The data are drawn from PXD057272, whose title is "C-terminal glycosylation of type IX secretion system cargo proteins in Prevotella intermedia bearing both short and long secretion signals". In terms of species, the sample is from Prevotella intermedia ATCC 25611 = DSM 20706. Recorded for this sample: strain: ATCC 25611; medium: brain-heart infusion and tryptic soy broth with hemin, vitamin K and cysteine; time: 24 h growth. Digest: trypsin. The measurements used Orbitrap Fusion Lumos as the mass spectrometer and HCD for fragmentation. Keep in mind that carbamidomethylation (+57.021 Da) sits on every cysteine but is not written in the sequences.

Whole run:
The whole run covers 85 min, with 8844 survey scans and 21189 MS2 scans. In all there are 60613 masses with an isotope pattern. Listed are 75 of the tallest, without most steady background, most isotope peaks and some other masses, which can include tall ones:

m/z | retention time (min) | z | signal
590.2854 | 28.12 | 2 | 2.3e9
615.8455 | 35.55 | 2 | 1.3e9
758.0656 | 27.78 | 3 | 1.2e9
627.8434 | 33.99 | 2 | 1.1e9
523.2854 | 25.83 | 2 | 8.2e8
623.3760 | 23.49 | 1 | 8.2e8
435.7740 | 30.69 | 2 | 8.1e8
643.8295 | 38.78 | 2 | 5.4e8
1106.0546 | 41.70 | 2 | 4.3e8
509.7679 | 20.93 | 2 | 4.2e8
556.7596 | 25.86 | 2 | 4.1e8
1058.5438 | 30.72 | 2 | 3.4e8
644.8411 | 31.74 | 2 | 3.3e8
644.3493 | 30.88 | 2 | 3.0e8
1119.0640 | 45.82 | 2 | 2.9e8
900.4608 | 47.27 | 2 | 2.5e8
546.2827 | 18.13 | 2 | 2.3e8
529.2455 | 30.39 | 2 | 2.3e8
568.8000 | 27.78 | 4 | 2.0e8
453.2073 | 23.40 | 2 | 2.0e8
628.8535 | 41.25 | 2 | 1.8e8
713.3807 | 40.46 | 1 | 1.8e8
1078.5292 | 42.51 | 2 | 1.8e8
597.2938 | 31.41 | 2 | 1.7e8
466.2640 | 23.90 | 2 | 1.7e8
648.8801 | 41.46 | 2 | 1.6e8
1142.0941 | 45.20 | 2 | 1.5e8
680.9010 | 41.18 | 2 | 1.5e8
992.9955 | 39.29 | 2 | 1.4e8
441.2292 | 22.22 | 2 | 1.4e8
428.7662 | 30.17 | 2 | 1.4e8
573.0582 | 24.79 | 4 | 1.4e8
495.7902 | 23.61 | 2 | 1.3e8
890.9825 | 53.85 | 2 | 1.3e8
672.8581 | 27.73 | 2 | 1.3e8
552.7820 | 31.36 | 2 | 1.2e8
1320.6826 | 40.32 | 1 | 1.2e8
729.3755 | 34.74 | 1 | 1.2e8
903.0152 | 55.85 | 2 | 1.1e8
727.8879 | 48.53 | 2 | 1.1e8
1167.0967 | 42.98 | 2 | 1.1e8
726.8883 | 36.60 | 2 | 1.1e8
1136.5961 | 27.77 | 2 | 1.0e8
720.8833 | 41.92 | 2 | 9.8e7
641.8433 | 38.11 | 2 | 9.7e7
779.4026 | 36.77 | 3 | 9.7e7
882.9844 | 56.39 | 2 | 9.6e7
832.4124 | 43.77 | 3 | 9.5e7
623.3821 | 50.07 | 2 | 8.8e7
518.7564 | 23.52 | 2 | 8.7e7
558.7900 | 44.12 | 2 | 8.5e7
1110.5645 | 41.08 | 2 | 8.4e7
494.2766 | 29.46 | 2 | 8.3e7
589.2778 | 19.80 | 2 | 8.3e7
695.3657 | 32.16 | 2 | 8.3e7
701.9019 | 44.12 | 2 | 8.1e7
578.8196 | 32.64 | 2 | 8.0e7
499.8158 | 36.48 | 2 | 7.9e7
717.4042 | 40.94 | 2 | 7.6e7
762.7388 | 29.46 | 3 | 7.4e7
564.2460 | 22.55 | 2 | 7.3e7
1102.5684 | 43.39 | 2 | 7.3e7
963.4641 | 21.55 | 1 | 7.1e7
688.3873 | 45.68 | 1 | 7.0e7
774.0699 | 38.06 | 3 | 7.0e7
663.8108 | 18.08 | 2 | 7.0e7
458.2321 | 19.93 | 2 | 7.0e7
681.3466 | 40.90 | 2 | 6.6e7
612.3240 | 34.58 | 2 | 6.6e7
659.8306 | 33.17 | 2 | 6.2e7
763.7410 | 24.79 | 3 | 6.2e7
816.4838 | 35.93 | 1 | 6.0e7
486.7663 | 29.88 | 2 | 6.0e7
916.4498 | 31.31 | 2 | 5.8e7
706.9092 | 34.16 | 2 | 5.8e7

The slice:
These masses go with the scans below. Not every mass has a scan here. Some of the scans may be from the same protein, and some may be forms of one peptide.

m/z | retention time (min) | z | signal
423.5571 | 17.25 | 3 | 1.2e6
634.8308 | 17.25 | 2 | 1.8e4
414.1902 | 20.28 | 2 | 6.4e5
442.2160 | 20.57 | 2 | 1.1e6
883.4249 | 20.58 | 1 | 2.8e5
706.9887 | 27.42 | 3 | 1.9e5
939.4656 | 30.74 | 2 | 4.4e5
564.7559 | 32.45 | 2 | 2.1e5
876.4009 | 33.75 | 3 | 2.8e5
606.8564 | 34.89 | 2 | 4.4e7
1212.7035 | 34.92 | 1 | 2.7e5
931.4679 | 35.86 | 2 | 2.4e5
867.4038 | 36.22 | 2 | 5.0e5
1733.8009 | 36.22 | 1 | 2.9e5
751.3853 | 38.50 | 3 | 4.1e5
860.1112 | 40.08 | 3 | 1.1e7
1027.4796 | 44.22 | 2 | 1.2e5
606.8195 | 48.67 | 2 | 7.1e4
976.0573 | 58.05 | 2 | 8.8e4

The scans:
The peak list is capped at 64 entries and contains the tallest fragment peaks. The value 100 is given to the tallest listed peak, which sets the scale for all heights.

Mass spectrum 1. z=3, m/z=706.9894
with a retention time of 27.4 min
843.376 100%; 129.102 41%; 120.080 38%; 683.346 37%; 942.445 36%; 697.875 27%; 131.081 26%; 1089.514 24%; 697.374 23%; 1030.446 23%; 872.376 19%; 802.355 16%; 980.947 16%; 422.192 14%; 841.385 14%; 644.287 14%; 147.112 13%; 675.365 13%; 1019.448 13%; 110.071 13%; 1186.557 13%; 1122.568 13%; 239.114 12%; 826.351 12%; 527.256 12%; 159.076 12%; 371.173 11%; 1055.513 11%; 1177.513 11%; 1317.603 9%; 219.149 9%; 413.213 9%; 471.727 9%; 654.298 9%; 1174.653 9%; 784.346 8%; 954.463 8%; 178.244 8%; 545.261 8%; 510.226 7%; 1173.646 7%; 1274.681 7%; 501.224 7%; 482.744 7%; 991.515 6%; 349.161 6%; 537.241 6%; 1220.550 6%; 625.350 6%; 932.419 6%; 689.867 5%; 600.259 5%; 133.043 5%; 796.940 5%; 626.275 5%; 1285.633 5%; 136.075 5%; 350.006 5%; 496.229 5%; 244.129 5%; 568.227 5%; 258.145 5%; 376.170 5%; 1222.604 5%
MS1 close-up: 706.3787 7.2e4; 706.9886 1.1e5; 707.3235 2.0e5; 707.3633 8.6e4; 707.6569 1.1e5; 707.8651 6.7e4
Call: SAPSKDDTPMFVCGVNHEK, probability 99%
Protein: Glyceraldehyde-3-phosphate dehydrogenase (gap, A0A0S3UIF6)
Fragment annotation:
110.071 Imm-H
120.080 Imm-F
129.102 y1-H2O
131.081 a2
133.043 Imm-C(cam)
147.112 y1
159.076 b2
244.129 internal KD
258.145 y2-H2O
376.170 internal PMF
413.213 y3
422.192 y7++
471.727 y8++
510.226 y4-NH3
527.256 y4
545.261 y9++
644.287 internal PSKDDT
654.298 y17+++
683.346 y6
784.346 b8-H2O
802.355 b8
826.351 y7-NH3
843.376 y7
932.419 y16++
942.445 y8
980.947 y17++
1030.446 b10
1089.514 y9
1177.513 b11
1220.550 y10
1317.603 y11

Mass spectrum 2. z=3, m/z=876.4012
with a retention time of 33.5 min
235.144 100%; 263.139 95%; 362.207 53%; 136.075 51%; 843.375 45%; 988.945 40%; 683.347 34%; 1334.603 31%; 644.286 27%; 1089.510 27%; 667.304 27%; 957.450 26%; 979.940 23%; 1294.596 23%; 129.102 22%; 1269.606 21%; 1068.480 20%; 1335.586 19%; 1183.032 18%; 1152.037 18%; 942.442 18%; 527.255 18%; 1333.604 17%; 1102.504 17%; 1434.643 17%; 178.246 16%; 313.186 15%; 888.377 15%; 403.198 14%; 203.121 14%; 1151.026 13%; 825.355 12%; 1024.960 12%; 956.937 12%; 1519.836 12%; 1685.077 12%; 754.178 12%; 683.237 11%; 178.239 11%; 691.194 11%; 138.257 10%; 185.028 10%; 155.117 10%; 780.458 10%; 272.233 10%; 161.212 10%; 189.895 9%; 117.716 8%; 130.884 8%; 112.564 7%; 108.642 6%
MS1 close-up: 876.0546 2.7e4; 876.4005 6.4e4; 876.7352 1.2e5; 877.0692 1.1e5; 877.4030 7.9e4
Compared with scan 1, this peptide measures about 508.24 Da heavier. Recurring here: scan 1's y4, y6, y7, y8 and y9.
Call: YVVMSAPSKDDTPM(+15.99)FVCGVNHEK, probability 90%
Protein: Glyceraldehyde-3-phosphate dehydrogenase (gap, A0A0S3UIF6)
Fragment annotation:
129.102 y1-H2O
136.075 Imm-Y
235.144 a2
263.139 b2
313.186 internal PSK
362.207 b3
527.255 y4
644.286 internal PSKDDT
667.304 y11++
683.347 y6
843.375 y7
942.442 y8
979.940 y17-H2O++
988.945 y17++
1089.510 y9
1151.026 y21-CH4SO++
1183.032 y21++
1269.606 y11-CH4SO
1294.596 b12
1333.604 y11
1434.643 y12

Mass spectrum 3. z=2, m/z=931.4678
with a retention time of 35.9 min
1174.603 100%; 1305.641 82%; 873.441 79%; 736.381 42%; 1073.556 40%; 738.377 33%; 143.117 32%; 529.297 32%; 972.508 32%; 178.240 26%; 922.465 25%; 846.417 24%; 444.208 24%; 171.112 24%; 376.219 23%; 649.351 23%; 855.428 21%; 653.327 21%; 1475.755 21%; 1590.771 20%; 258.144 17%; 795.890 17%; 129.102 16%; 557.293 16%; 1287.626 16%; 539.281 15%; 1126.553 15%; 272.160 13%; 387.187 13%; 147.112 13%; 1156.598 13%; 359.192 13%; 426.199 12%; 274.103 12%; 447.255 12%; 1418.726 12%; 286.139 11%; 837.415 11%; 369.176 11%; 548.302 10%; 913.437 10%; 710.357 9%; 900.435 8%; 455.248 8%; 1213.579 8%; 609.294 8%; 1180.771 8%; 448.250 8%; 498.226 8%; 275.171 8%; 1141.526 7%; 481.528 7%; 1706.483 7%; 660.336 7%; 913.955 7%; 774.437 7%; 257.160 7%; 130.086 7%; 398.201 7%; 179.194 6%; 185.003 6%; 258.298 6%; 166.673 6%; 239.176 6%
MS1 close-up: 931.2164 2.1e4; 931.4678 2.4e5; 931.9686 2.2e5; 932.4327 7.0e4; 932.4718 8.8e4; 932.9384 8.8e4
Call: GITDGLMTTVHSTTATQK, probability 99%
Protein: Glyceraldehyde-3-phosphate dehydrogenase (gap, A0A0S3UIF6)
Fragment annotation:
129.102 y1-H2O
130.086 y1-NH3
143.117 a2
147.112 y1
171.112 b2
257.160 y2-H2O
258.144 y2-NH3
272.160 b3
274.103 internal TDG
275.171 y2
286.139 internal DGL
359.192 y3-NH3
369.176 b4-H2O
376.219 y3
387.187 b4
426.199 b5-H2O
444.208 b5
447.255 y4
529.297 a6
539.281 b6-H2O
548.302 y5
557.293 b6
649.351 y6
653.327 y12++
736.381 y7
738.377 y14++
795.890 y15++
837.415 y16-H2O++
846.417 y16++
855.428 y8-H2O
873.441 y8
922.465 precursor-H2O++
972.508 y9
1073.556 y10
1126.553 b11
1156.598 y11-H2O
1174.603 y11
1213.579 b12
1287.626 y12-H2O
1305.641 y12
1418.726 y13
1475.755 y14
1590.771 y15

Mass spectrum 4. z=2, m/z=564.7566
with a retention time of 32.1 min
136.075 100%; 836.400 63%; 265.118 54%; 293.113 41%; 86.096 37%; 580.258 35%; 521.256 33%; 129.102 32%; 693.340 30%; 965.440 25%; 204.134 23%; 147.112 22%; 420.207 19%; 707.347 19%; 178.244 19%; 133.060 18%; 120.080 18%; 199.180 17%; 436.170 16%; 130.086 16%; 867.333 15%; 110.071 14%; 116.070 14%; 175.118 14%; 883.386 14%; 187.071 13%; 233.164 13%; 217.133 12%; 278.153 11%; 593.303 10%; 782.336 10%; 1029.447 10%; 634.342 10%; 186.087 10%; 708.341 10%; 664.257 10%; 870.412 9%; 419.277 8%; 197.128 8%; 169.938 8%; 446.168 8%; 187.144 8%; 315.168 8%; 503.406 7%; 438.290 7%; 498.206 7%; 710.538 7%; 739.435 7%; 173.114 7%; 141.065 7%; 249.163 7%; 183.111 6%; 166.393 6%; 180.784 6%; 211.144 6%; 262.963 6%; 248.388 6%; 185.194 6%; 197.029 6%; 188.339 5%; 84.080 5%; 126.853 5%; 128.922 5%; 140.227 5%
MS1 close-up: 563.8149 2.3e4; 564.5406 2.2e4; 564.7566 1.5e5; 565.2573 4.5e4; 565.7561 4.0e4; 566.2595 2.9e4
Call: YEE(+14.02)ICAAMK, probability 90%
Protein: Glyceraldehyde-3-phosphate dehydrogenase (gap, A0A0S3UIF6)
Fragment annotation:
84.080 Imm-K-NH3
86.096 Imm-L/I
129.102 y1-H2O
130.086 y1-NH3
136.075 Imm-Y
147.112 y1
265.118 a2
278.153 y2
293.113 b2
436.170 b3
580.258 y5
693.340 y6
836.400 y7
965.440 y8

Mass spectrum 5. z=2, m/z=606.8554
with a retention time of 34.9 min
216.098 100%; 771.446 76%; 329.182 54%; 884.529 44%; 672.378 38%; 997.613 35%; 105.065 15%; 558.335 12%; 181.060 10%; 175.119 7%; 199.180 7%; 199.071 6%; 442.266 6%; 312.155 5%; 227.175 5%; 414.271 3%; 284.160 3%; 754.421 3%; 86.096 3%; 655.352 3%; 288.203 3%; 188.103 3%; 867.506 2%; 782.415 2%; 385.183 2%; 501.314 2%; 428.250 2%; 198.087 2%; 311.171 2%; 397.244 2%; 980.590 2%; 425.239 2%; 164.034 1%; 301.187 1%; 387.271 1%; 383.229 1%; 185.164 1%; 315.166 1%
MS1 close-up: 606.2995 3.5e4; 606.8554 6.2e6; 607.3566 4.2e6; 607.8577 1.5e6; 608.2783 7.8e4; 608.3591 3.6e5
Call: SQLIVNGNVIR, probability 99%
Protein: Glyceraldehyde-3-phosphate dehydrogenase (gap, A0A0S3UIF6)
Fragment annotation:
86.096 Imm-L/I
175.119 y1
188.103 a2
198.087 b2-H2O
199.071 b2-NH3
199.180 internal LI-CO
216.098 b2
227.175 internal LI
288.203 y2
301.187 a3
311.171 b3-H2O
312.155 b3-NH3
329.182 b3
385.183 internal VNGN
387.271 y3
414.271 a4
425.239 b4-NH3
442.266 b4
501.314 y4
558.335 y5
655.352 y6-NH3
672.378 y6
754.421 y7-NH3
771.446 y7
867.506 y8-NH3
884.529 y8
980.590 y9-NH3
997.613 y9

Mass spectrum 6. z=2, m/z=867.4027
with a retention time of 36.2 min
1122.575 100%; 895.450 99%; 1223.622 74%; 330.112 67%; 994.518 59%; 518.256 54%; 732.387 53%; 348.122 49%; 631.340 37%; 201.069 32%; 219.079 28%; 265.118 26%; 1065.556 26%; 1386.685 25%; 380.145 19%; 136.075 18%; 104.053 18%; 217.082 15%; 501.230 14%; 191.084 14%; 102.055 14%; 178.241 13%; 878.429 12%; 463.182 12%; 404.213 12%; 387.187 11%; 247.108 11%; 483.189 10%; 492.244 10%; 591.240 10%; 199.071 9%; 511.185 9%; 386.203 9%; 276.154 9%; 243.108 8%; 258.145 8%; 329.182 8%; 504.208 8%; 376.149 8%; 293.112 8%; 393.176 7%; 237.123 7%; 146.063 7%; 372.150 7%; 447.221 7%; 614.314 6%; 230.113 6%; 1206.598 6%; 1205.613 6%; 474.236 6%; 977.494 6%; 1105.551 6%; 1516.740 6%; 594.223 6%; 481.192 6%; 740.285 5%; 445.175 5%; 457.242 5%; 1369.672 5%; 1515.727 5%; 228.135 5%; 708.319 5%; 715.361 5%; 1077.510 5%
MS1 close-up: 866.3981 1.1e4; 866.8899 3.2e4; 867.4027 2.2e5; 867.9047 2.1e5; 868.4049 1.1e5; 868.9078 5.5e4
Call: MSEYTGAVYTLNQEK, probability 99%
Protein: a variant or close relative of Lipocalin-like domain-containing protein (CLI71_06360, A0A2A6EFJ4)
Fragment annotation:
102.055 Imm-E
104.053 Imm-M
136.075 Imm-Y
191.084 a2
199.071 internal SE-H2O
201.069 b2-H2O
217.082 internal SE
219.079 b2
228.135 internal LN
230.113 internal TGA
237.123 internal YT-CO
243.108 internal NQ
247.108 internal YT-H2O
258.145 y2-H2O
265.118 internal YT
276.154 y2
293.112 internal EY
329.182 internal TLN
330.112 b3-H2O
348.122 b3
372.150 internal NQE
380.145 internal SEY
386.203 y3-H2O
387.187 y3-NH3
393.176 internal YTGA
404.213 y3
457.242 internal TLNQ
481.192 internal SEYT
483.189 a4
492.244 internal YTLN
501.230 y4-NH3
511.185 b4
518.256 y4
594.223 b5-H2O
614.314 y5-NH3
631.340 y5
715.361 y6-NH3
732.387 y6
740.285 b7
878.429 y7-NH3
895.450 y7
977.494 y8-NH3
994.518 y8
1065.556 y9
1105.551 y10-NH3
1122.575 y10
1205.613 y11-H2O
1206.598 y11-NH3
1223.622 y11
1369.672 y12-NH3
1386.685 y12
1515.727 y13
1516.740 y13 iso1

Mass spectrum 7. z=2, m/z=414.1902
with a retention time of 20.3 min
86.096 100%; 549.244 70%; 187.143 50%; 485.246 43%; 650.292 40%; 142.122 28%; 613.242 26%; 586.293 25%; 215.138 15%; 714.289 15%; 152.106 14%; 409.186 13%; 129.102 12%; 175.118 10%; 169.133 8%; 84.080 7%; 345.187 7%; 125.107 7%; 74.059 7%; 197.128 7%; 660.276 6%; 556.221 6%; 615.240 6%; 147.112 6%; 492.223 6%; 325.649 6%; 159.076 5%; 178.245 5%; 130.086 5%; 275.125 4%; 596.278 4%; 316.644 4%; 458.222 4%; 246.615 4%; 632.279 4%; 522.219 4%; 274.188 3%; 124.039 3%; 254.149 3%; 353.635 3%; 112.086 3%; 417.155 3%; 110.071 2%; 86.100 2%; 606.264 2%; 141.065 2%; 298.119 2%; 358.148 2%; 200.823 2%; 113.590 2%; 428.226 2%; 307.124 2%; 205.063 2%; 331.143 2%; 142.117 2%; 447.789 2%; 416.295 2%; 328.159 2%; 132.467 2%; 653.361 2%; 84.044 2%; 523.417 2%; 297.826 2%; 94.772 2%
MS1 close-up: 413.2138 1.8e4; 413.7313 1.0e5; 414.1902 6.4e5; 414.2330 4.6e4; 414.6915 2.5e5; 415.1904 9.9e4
Call: LTGM(+15.99)SM(+15.99)R, probability 99%
Protein: Glyceraldehyde-3-phosphate dehydrogenase (gap, A0A0S3UIF6)
Fragment annotation:
74.059 Imm-T
86.096 Imm-L/I
112.086 Imm-R-NH3
175.118 y1
187.143 a2
197.128 b2-H2O
215.138 b2
254.149 b3-H2O
275.125 y5-CH4SO++
298.119 y5-H2O++
307.124 y5++
345.187 y3-CH4SO
409.186 y3
492.223 y4-CH4SO
549.244 y5-CH4SO
556.221 y4
613.242 y5
650.292 y6-CH4SO
714.289 y6

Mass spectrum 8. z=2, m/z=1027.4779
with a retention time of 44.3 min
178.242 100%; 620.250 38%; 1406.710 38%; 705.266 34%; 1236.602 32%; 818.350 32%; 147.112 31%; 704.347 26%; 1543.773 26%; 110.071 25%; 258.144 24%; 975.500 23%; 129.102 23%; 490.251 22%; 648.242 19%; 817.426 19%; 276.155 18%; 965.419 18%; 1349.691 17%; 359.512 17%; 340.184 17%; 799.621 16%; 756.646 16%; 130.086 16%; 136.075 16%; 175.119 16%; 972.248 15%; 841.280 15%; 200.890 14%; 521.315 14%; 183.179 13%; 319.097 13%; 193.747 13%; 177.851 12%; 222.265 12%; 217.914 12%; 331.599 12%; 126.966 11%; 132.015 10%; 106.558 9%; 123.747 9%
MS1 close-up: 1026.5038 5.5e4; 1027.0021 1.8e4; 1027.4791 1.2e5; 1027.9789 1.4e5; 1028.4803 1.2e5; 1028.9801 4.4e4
Call: YDTMHGIFNGTIE(+14.02)ADVEK, probability 85%
Protein: Glyceraldehyde-3-phosphate dehydrogenase (gap, A0A0S3UIF6)
Fragment annotation:
110.071 Imm-H
129.102 y1-H2O
130.086 y1-NH3
136.075 Imm-Y
147.112 y1
258.144 y2-H2O
276.155 y2
490.251 y4
620.250 a5
648.242 b5
704.347 y6
705.266 b6
817.426 y7
818.350 b7
965.419 b8
975.500 y9
1236.602 y11
1349.691 y12
1406.710 y13
1543.773 y14

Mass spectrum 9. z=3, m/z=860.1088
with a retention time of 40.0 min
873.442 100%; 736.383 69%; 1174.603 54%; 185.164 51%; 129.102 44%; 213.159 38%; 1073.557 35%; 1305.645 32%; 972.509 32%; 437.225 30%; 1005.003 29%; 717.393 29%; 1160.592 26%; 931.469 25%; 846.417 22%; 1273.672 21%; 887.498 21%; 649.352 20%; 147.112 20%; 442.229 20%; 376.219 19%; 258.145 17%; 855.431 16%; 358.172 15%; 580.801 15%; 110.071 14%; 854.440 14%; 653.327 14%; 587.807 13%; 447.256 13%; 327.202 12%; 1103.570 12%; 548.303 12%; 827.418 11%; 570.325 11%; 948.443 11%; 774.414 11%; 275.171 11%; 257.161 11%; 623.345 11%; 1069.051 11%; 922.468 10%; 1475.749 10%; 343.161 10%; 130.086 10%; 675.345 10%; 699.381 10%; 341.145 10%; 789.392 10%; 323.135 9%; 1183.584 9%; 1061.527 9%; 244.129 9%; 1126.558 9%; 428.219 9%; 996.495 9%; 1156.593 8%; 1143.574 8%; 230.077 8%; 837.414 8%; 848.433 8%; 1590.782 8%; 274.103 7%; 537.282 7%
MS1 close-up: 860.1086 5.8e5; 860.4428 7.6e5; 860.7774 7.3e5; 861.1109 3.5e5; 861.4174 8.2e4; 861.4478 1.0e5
Compared with scan 3, this peptide measures about 716.38 Da heavier. Shared peaks include scan 3's y9, y10, y11, y12, y12++, y14, y15 and y16++. Moved by the same mass: scan 3's b2 to 887.498 (b8 here), b4 to 1103.570 (b10 here), b5 to 1160.592 (b11 here), b6 to 1273.672 (b12 here).
Call: VLNDKFGITDGLMTTVHSTTATQK, probability 99%
Protein: Glyceraldehyde-3-phosphate dehydrogenase (gap, A0A0S3UIF6)
Fragment annotation:
110.071 Imm-H
129.102 y1-H2O
130.086 y1-NH3
147.112 y1
185.164 a2
213.159 b2
230.077 internal ND
244.129 internal DK
257.161 y2-H2O
258.145 y2-NH3
274.103 internal TDG
275.171 y2
327.202 b3
343.161 internal LND
358.172 internal NDK
376.219 y3
428.219 y8-H2O++
437.225 y8++
442.229 b4
447.256 y4
537.282 y10++
548.303 y5
570.325 b5
580.801 b11++
587.807 y11++
649.352 y6
653.327 y12++
699.381 b6-H2O
717.393 b6
736.383 y7
774.414 b7
789.392 y22+++
837.414 y16-H2O++
846.417 y16++
854.440 precursor-NH3+++
855.431 y8-H2O
873.442 y8
887.498 b8
922.468 y18-H2O++
931.469 y18++
972.509 y9
996.495 y19-NH3++
1005.003 y19++
1069.051 y20++
1073.557 y10
1103.570 b10
1126.558 y21++
1143.574 b11-NH3
1156.593 y11-H2O
1160.592 b11
1174.603 y11
1183.584 y22++
1273.672 b12
1305.645 y12
1475.749 y14
1590.782 y15

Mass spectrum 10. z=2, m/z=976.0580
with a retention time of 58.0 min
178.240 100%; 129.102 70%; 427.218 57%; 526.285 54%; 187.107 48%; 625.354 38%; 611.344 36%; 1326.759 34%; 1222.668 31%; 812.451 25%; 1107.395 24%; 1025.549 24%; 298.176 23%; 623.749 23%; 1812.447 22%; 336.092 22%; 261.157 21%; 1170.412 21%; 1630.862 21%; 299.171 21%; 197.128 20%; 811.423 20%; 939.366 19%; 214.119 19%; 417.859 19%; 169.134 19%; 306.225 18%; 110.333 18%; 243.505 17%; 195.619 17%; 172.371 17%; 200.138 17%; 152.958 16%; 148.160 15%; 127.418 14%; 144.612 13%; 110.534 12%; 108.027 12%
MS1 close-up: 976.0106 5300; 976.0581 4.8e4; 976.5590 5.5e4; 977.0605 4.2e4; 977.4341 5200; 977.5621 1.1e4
Call: VPTLDVSVVDLTVNLAKPA, probability 85%
Protein: Glyceraldehyde-3-phosphate dehydrogenase (gap, A0A0S3UIF6)
Fragment annotation:
169.134 a2
187.107 y2
197.128 b2
298.176 b3
299.171 internal NLA
427.218 internal PTLD
526.285 b5
625.354 b6
1025.549 b10
1326.759 y13

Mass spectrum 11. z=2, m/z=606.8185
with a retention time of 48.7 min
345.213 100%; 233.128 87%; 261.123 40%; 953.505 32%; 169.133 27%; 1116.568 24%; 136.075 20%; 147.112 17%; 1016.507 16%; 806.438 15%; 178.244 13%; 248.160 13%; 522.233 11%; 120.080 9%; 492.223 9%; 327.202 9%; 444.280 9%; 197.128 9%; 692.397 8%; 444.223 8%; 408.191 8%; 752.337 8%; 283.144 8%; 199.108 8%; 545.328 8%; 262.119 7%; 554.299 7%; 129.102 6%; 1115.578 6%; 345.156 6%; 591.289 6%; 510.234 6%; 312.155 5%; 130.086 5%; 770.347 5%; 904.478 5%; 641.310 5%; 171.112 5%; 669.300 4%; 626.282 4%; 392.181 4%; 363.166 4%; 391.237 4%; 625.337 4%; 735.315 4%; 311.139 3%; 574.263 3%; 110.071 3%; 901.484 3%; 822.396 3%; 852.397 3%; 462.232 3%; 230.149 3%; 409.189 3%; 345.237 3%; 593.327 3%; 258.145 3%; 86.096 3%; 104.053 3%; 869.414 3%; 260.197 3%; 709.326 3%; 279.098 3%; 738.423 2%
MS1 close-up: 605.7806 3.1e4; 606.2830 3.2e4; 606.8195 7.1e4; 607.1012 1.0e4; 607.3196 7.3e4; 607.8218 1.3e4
Call: PVDYLAYMLK, probability 99%
Protein: Glyceraldehyde-3-phosphate dehydrogenase (gap, A0A0S3UIF6)
Fragment annotation:
86.096 Imm-L/I
104.053 Imm-M
129.102 y1-H2O
130.086 y1-NH3
136.075 Imm-Y
147.112 y1
169.133 a2
197.128 b2
260.197 y2
312.155 b3
391.237 y3
392.181 internal DYL
554.299 y4
625.337 y5
738.423 y6
822.396 b7
901.484 y7
1016.507 y8
1115.578 y9

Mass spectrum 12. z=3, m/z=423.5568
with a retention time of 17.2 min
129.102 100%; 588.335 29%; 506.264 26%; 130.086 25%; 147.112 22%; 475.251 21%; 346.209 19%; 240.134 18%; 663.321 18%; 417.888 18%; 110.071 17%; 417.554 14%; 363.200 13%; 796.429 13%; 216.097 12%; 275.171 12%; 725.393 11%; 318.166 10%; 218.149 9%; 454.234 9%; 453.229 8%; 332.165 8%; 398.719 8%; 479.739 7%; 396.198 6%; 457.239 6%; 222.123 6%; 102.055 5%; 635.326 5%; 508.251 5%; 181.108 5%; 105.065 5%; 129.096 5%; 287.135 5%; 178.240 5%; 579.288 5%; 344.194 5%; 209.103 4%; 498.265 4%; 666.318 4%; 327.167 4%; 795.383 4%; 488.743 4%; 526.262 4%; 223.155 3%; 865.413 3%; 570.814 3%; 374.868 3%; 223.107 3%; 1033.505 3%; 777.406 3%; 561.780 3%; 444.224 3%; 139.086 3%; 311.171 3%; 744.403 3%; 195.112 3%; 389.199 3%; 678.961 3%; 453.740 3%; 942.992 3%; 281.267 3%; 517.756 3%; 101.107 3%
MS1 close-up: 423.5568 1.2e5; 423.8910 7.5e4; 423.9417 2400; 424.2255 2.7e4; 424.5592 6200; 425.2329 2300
Call: EKSQAHIEAGAK, probability 99%
Protein: Glyceraldehyde-3-phosphate dehydrogenase (gap, A0A0S3UIF6)
Fragment annotation:
101.107 Imm-K
102.055 a1
110.071 Imm-H
129.102 y1-H2O
130.086 y1-NH3
147.112 y1
181.108 internal AH-CO
209.103 internal AH
216.097 internal SQ
218.149 y2
240.134 b2-H2O
275.171 y3
287.135 internal SQA
327.167 b3-H2O
332.165 b6-H2O++
344.194 internal KSQ
346.209 y4
363.200 y7++
389.199 b7-NH3++
398.719 y8++
417.554 precursor-H2O+++
417.888 precursor-H2O+++ iso1
453.229 b8-H2O++
453.740 y9-H2O++
454.234 y9-NH3++
457.239 y5-H2O
475.251 y5
488.743 b9-H2O++
506.264 y10++
526.262 b10++
561.780 b11++
588.335 y6
663.321 b6-H2O
725.393 y7
796.429 y8
1033.505 b10-H2O

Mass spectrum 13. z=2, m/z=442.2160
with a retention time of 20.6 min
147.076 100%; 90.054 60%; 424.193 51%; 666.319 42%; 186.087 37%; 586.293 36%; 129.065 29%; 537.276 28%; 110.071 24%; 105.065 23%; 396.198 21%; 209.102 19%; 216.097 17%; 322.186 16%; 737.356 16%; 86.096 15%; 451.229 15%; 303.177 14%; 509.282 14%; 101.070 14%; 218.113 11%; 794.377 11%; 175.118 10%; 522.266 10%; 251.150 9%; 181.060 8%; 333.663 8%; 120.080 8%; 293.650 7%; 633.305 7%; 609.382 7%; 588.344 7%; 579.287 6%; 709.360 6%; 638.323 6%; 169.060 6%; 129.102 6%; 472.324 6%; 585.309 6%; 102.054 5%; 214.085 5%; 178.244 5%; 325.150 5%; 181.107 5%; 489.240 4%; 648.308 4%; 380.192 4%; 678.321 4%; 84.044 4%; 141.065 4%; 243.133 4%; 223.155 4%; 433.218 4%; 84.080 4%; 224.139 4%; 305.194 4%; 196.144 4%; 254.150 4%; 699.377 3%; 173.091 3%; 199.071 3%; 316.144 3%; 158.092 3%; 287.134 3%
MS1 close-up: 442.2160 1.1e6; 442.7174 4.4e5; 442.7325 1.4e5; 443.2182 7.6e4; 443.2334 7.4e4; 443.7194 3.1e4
Call: SQAHIEAGA, probability 99%
Protein: Glyceraldehyde-3-phosphate dehydrogenase (gap, A0A0S3UIF6)
Fragment annotation:
84.044 Imm-E-H2O
86.096 Imm-L/I
90.054 y1
101.070 Imm-Q
102.054 Imm-E
110.071 Imm-H
129.065 y2-H2O
147.076 y2
181.107 internal AH-CO
199.071 b2-NH3
209.102 internal AH
216.097 b2
218.113 y3
223.155 internal HI-CO
243.133 internal IE
251.150 internal HI
287.134 b3
322.186 internal AHI
325.150 b6-NH3++
333.663 b6++
380.192 internal HIE
396.198 a4
424.193 b4
451.229 internal AHIE
509.282 a5
537.276 b5
579.287 y6-H2O
638.323 a6
648.308 b6-H2O
666.319 b6
709.360 a7
737.356 b7
794.377 b8

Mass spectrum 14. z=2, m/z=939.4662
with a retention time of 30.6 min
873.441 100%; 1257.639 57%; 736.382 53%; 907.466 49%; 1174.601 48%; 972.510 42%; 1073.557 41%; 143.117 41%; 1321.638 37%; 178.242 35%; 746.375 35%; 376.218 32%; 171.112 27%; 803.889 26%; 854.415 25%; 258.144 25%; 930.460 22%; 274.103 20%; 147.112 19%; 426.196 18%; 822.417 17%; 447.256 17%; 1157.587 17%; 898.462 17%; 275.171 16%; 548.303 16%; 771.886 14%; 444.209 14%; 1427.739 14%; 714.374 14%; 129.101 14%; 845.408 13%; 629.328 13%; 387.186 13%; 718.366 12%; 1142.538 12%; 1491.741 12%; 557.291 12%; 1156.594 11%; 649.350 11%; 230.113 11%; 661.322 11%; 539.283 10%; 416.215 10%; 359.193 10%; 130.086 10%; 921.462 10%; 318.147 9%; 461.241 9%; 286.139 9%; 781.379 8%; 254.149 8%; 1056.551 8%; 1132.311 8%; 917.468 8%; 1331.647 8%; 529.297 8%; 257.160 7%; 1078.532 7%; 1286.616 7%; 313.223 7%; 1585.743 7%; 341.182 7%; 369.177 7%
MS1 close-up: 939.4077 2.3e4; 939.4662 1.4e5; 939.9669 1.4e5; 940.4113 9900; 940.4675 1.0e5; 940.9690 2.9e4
Against scan 3, the neutral mass is about 16.00 Da heavier. Shared peaks include scan 3's y4, y5, y6, y7, y8, y9, y10 and y11. Shifted by that mass, divided by the ion's charge: that scan's b11 to 1142.538, y12 to 1321.638, y12++ to 661.322, y14 to 1491.741, y14++ to 746.375.
Call: GITDGLM(+15.99)TTVHSTTATQK, probability 99%
Protein: Glyceraldehyde-3-phosphate dehydrogenase (gap, A0A0S3UIF6)
Fragment annotation:
129.101 y1-H2O
130.086 y1-NH3
143.117 a2
147.112 y1
171.112 b2
230.113 internal TQ
254.149 b3-H2O
257.160 y2-H2O
258.144 y2-NH3
274.103 internal TDG
275.171 y2
286.139 internal DGL
318.147 internal GLM(+15.99)
359.193 y3-NH3
369.177 b4-H2O
376.218 y3
387.186 b4
416.215 a5
426.196 b5-H2O
444.209 b5
447.256 y4
529.297 a6
539.283 b6-H2O
548.303 y5
557.291 b6
629.328 y12-CH4SO++
649.350 y6
661.322 y12++
714.374 y14-CH4SO++
718.366 y7-H2O
736.382 y7
746.375 y14++
771.886 y15-CH4SO++
803.889 y15++
822.417 y16-CH4SO++
845.408 y16-H2O++
854.415 y16++
873.441 y8
907.466 precursor-CH4SO++
930.460 precursor-H2O++
972.510 y9
1073.557 y10
1142.538 b11
1156.594 y11-H2O
1157.587 y11-NH3
1174.601 y11
1257.639 y12-CH4SO
1321.638 y12
1427.739 y14-CH4SO
1491.741 y14
1585.743 b16-H2O

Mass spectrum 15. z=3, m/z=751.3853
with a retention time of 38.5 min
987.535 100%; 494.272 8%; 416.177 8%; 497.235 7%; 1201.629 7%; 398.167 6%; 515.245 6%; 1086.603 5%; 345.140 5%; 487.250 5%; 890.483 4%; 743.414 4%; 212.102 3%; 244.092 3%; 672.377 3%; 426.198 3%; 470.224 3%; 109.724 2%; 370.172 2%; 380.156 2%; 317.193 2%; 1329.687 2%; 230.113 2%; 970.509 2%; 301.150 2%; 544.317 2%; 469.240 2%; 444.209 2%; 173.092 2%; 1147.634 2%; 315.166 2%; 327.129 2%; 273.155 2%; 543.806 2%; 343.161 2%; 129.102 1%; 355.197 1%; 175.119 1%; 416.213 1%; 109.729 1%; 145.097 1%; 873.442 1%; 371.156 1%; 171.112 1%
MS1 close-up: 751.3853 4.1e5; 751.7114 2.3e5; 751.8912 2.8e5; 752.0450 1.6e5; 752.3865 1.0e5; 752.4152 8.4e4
Call: DKFGITDGLMTTVHSTTATQK, probability 60%; else LGAVGASFGGFSVYYLAGHHNK, probability 5%
Another sequence also explains some of the peaks.
Protein: Glyceraldehyde-3-phosphate dehydrogenase (gap, A0A0S3UIF6), if the peptide is right
Fragment annotation (best match):
129.102 y1-H2O
873.442 y8

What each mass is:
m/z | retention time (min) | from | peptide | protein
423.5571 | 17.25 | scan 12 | EKSQAHIEAGAK | gap
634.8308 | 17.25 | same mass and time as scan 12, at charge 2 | EKSQAHIEAGAK | gap
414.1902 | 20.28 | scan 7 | LTGM(+15.99)SM(+15.99)R | gap
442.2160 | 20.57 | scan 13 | SQAHIEAGA | gap
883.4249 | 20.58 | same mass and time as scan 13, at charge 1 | SQAHIEAGA | gap
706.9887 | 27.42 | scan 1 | SAPSKDDTPMFVCGVNHEK | gap
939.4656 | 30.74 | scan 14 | GITDGLM(+15.99)TTVHSTTATQK | gap
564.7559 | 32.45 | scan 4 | YEE(+14.02)ICAAMK | gap
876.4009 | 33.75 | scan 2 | YVVMSAPSKDDTPM(+15.99)FVCGVNHEK | gap
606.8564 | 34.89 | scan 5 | SQLIVNGNVIR | gap
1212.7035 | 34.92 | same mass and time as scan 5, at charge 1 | SQLIVNGNVIR | gap
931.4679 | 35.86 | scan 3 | GITDGLMTTVHSTTATQK | gap
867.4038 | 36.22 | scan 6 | MSEYTGAVYTLNQEK | a variant or close relative of Lipocalin-like domain-containing protein (A0A2A6EFJ4)
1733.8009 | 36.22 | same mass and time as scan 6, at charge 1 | MSEYTGAVYTLNQEK | a variant or close relative of Lipocalin-like domain-containing protein (A0A2A6EFJ4)
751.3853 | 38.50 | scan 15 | DKFGITDGLMTTVHSTTATQK (uncertain) | gap, if the peptide is right
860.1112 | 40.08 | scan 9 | VLNDKFGITDGLMTTVHSTTATQK | gap
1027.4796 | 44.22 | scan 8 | YDTMHGIFNGTIE(+14.02)ADVEK | gap
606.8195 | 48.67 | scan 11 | PVDYLAYMLK | gap
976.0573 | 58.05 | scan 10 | VPTLDVSVVDLTVNLAKPA | gap

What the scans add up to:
- Scans 1, 2, 3, 4, 5, 7, 8, 9, 10, 11, 12, 13 and 14: 12 peptides of Glyceraldehyde-3-phosphate dehydrogenase (gap, A0A0S3UIF6). These scans cover residues 39-77, 108-142, 166-189, 231-256 and 258-266 of its 339 residues. Scan 15 may belong here too.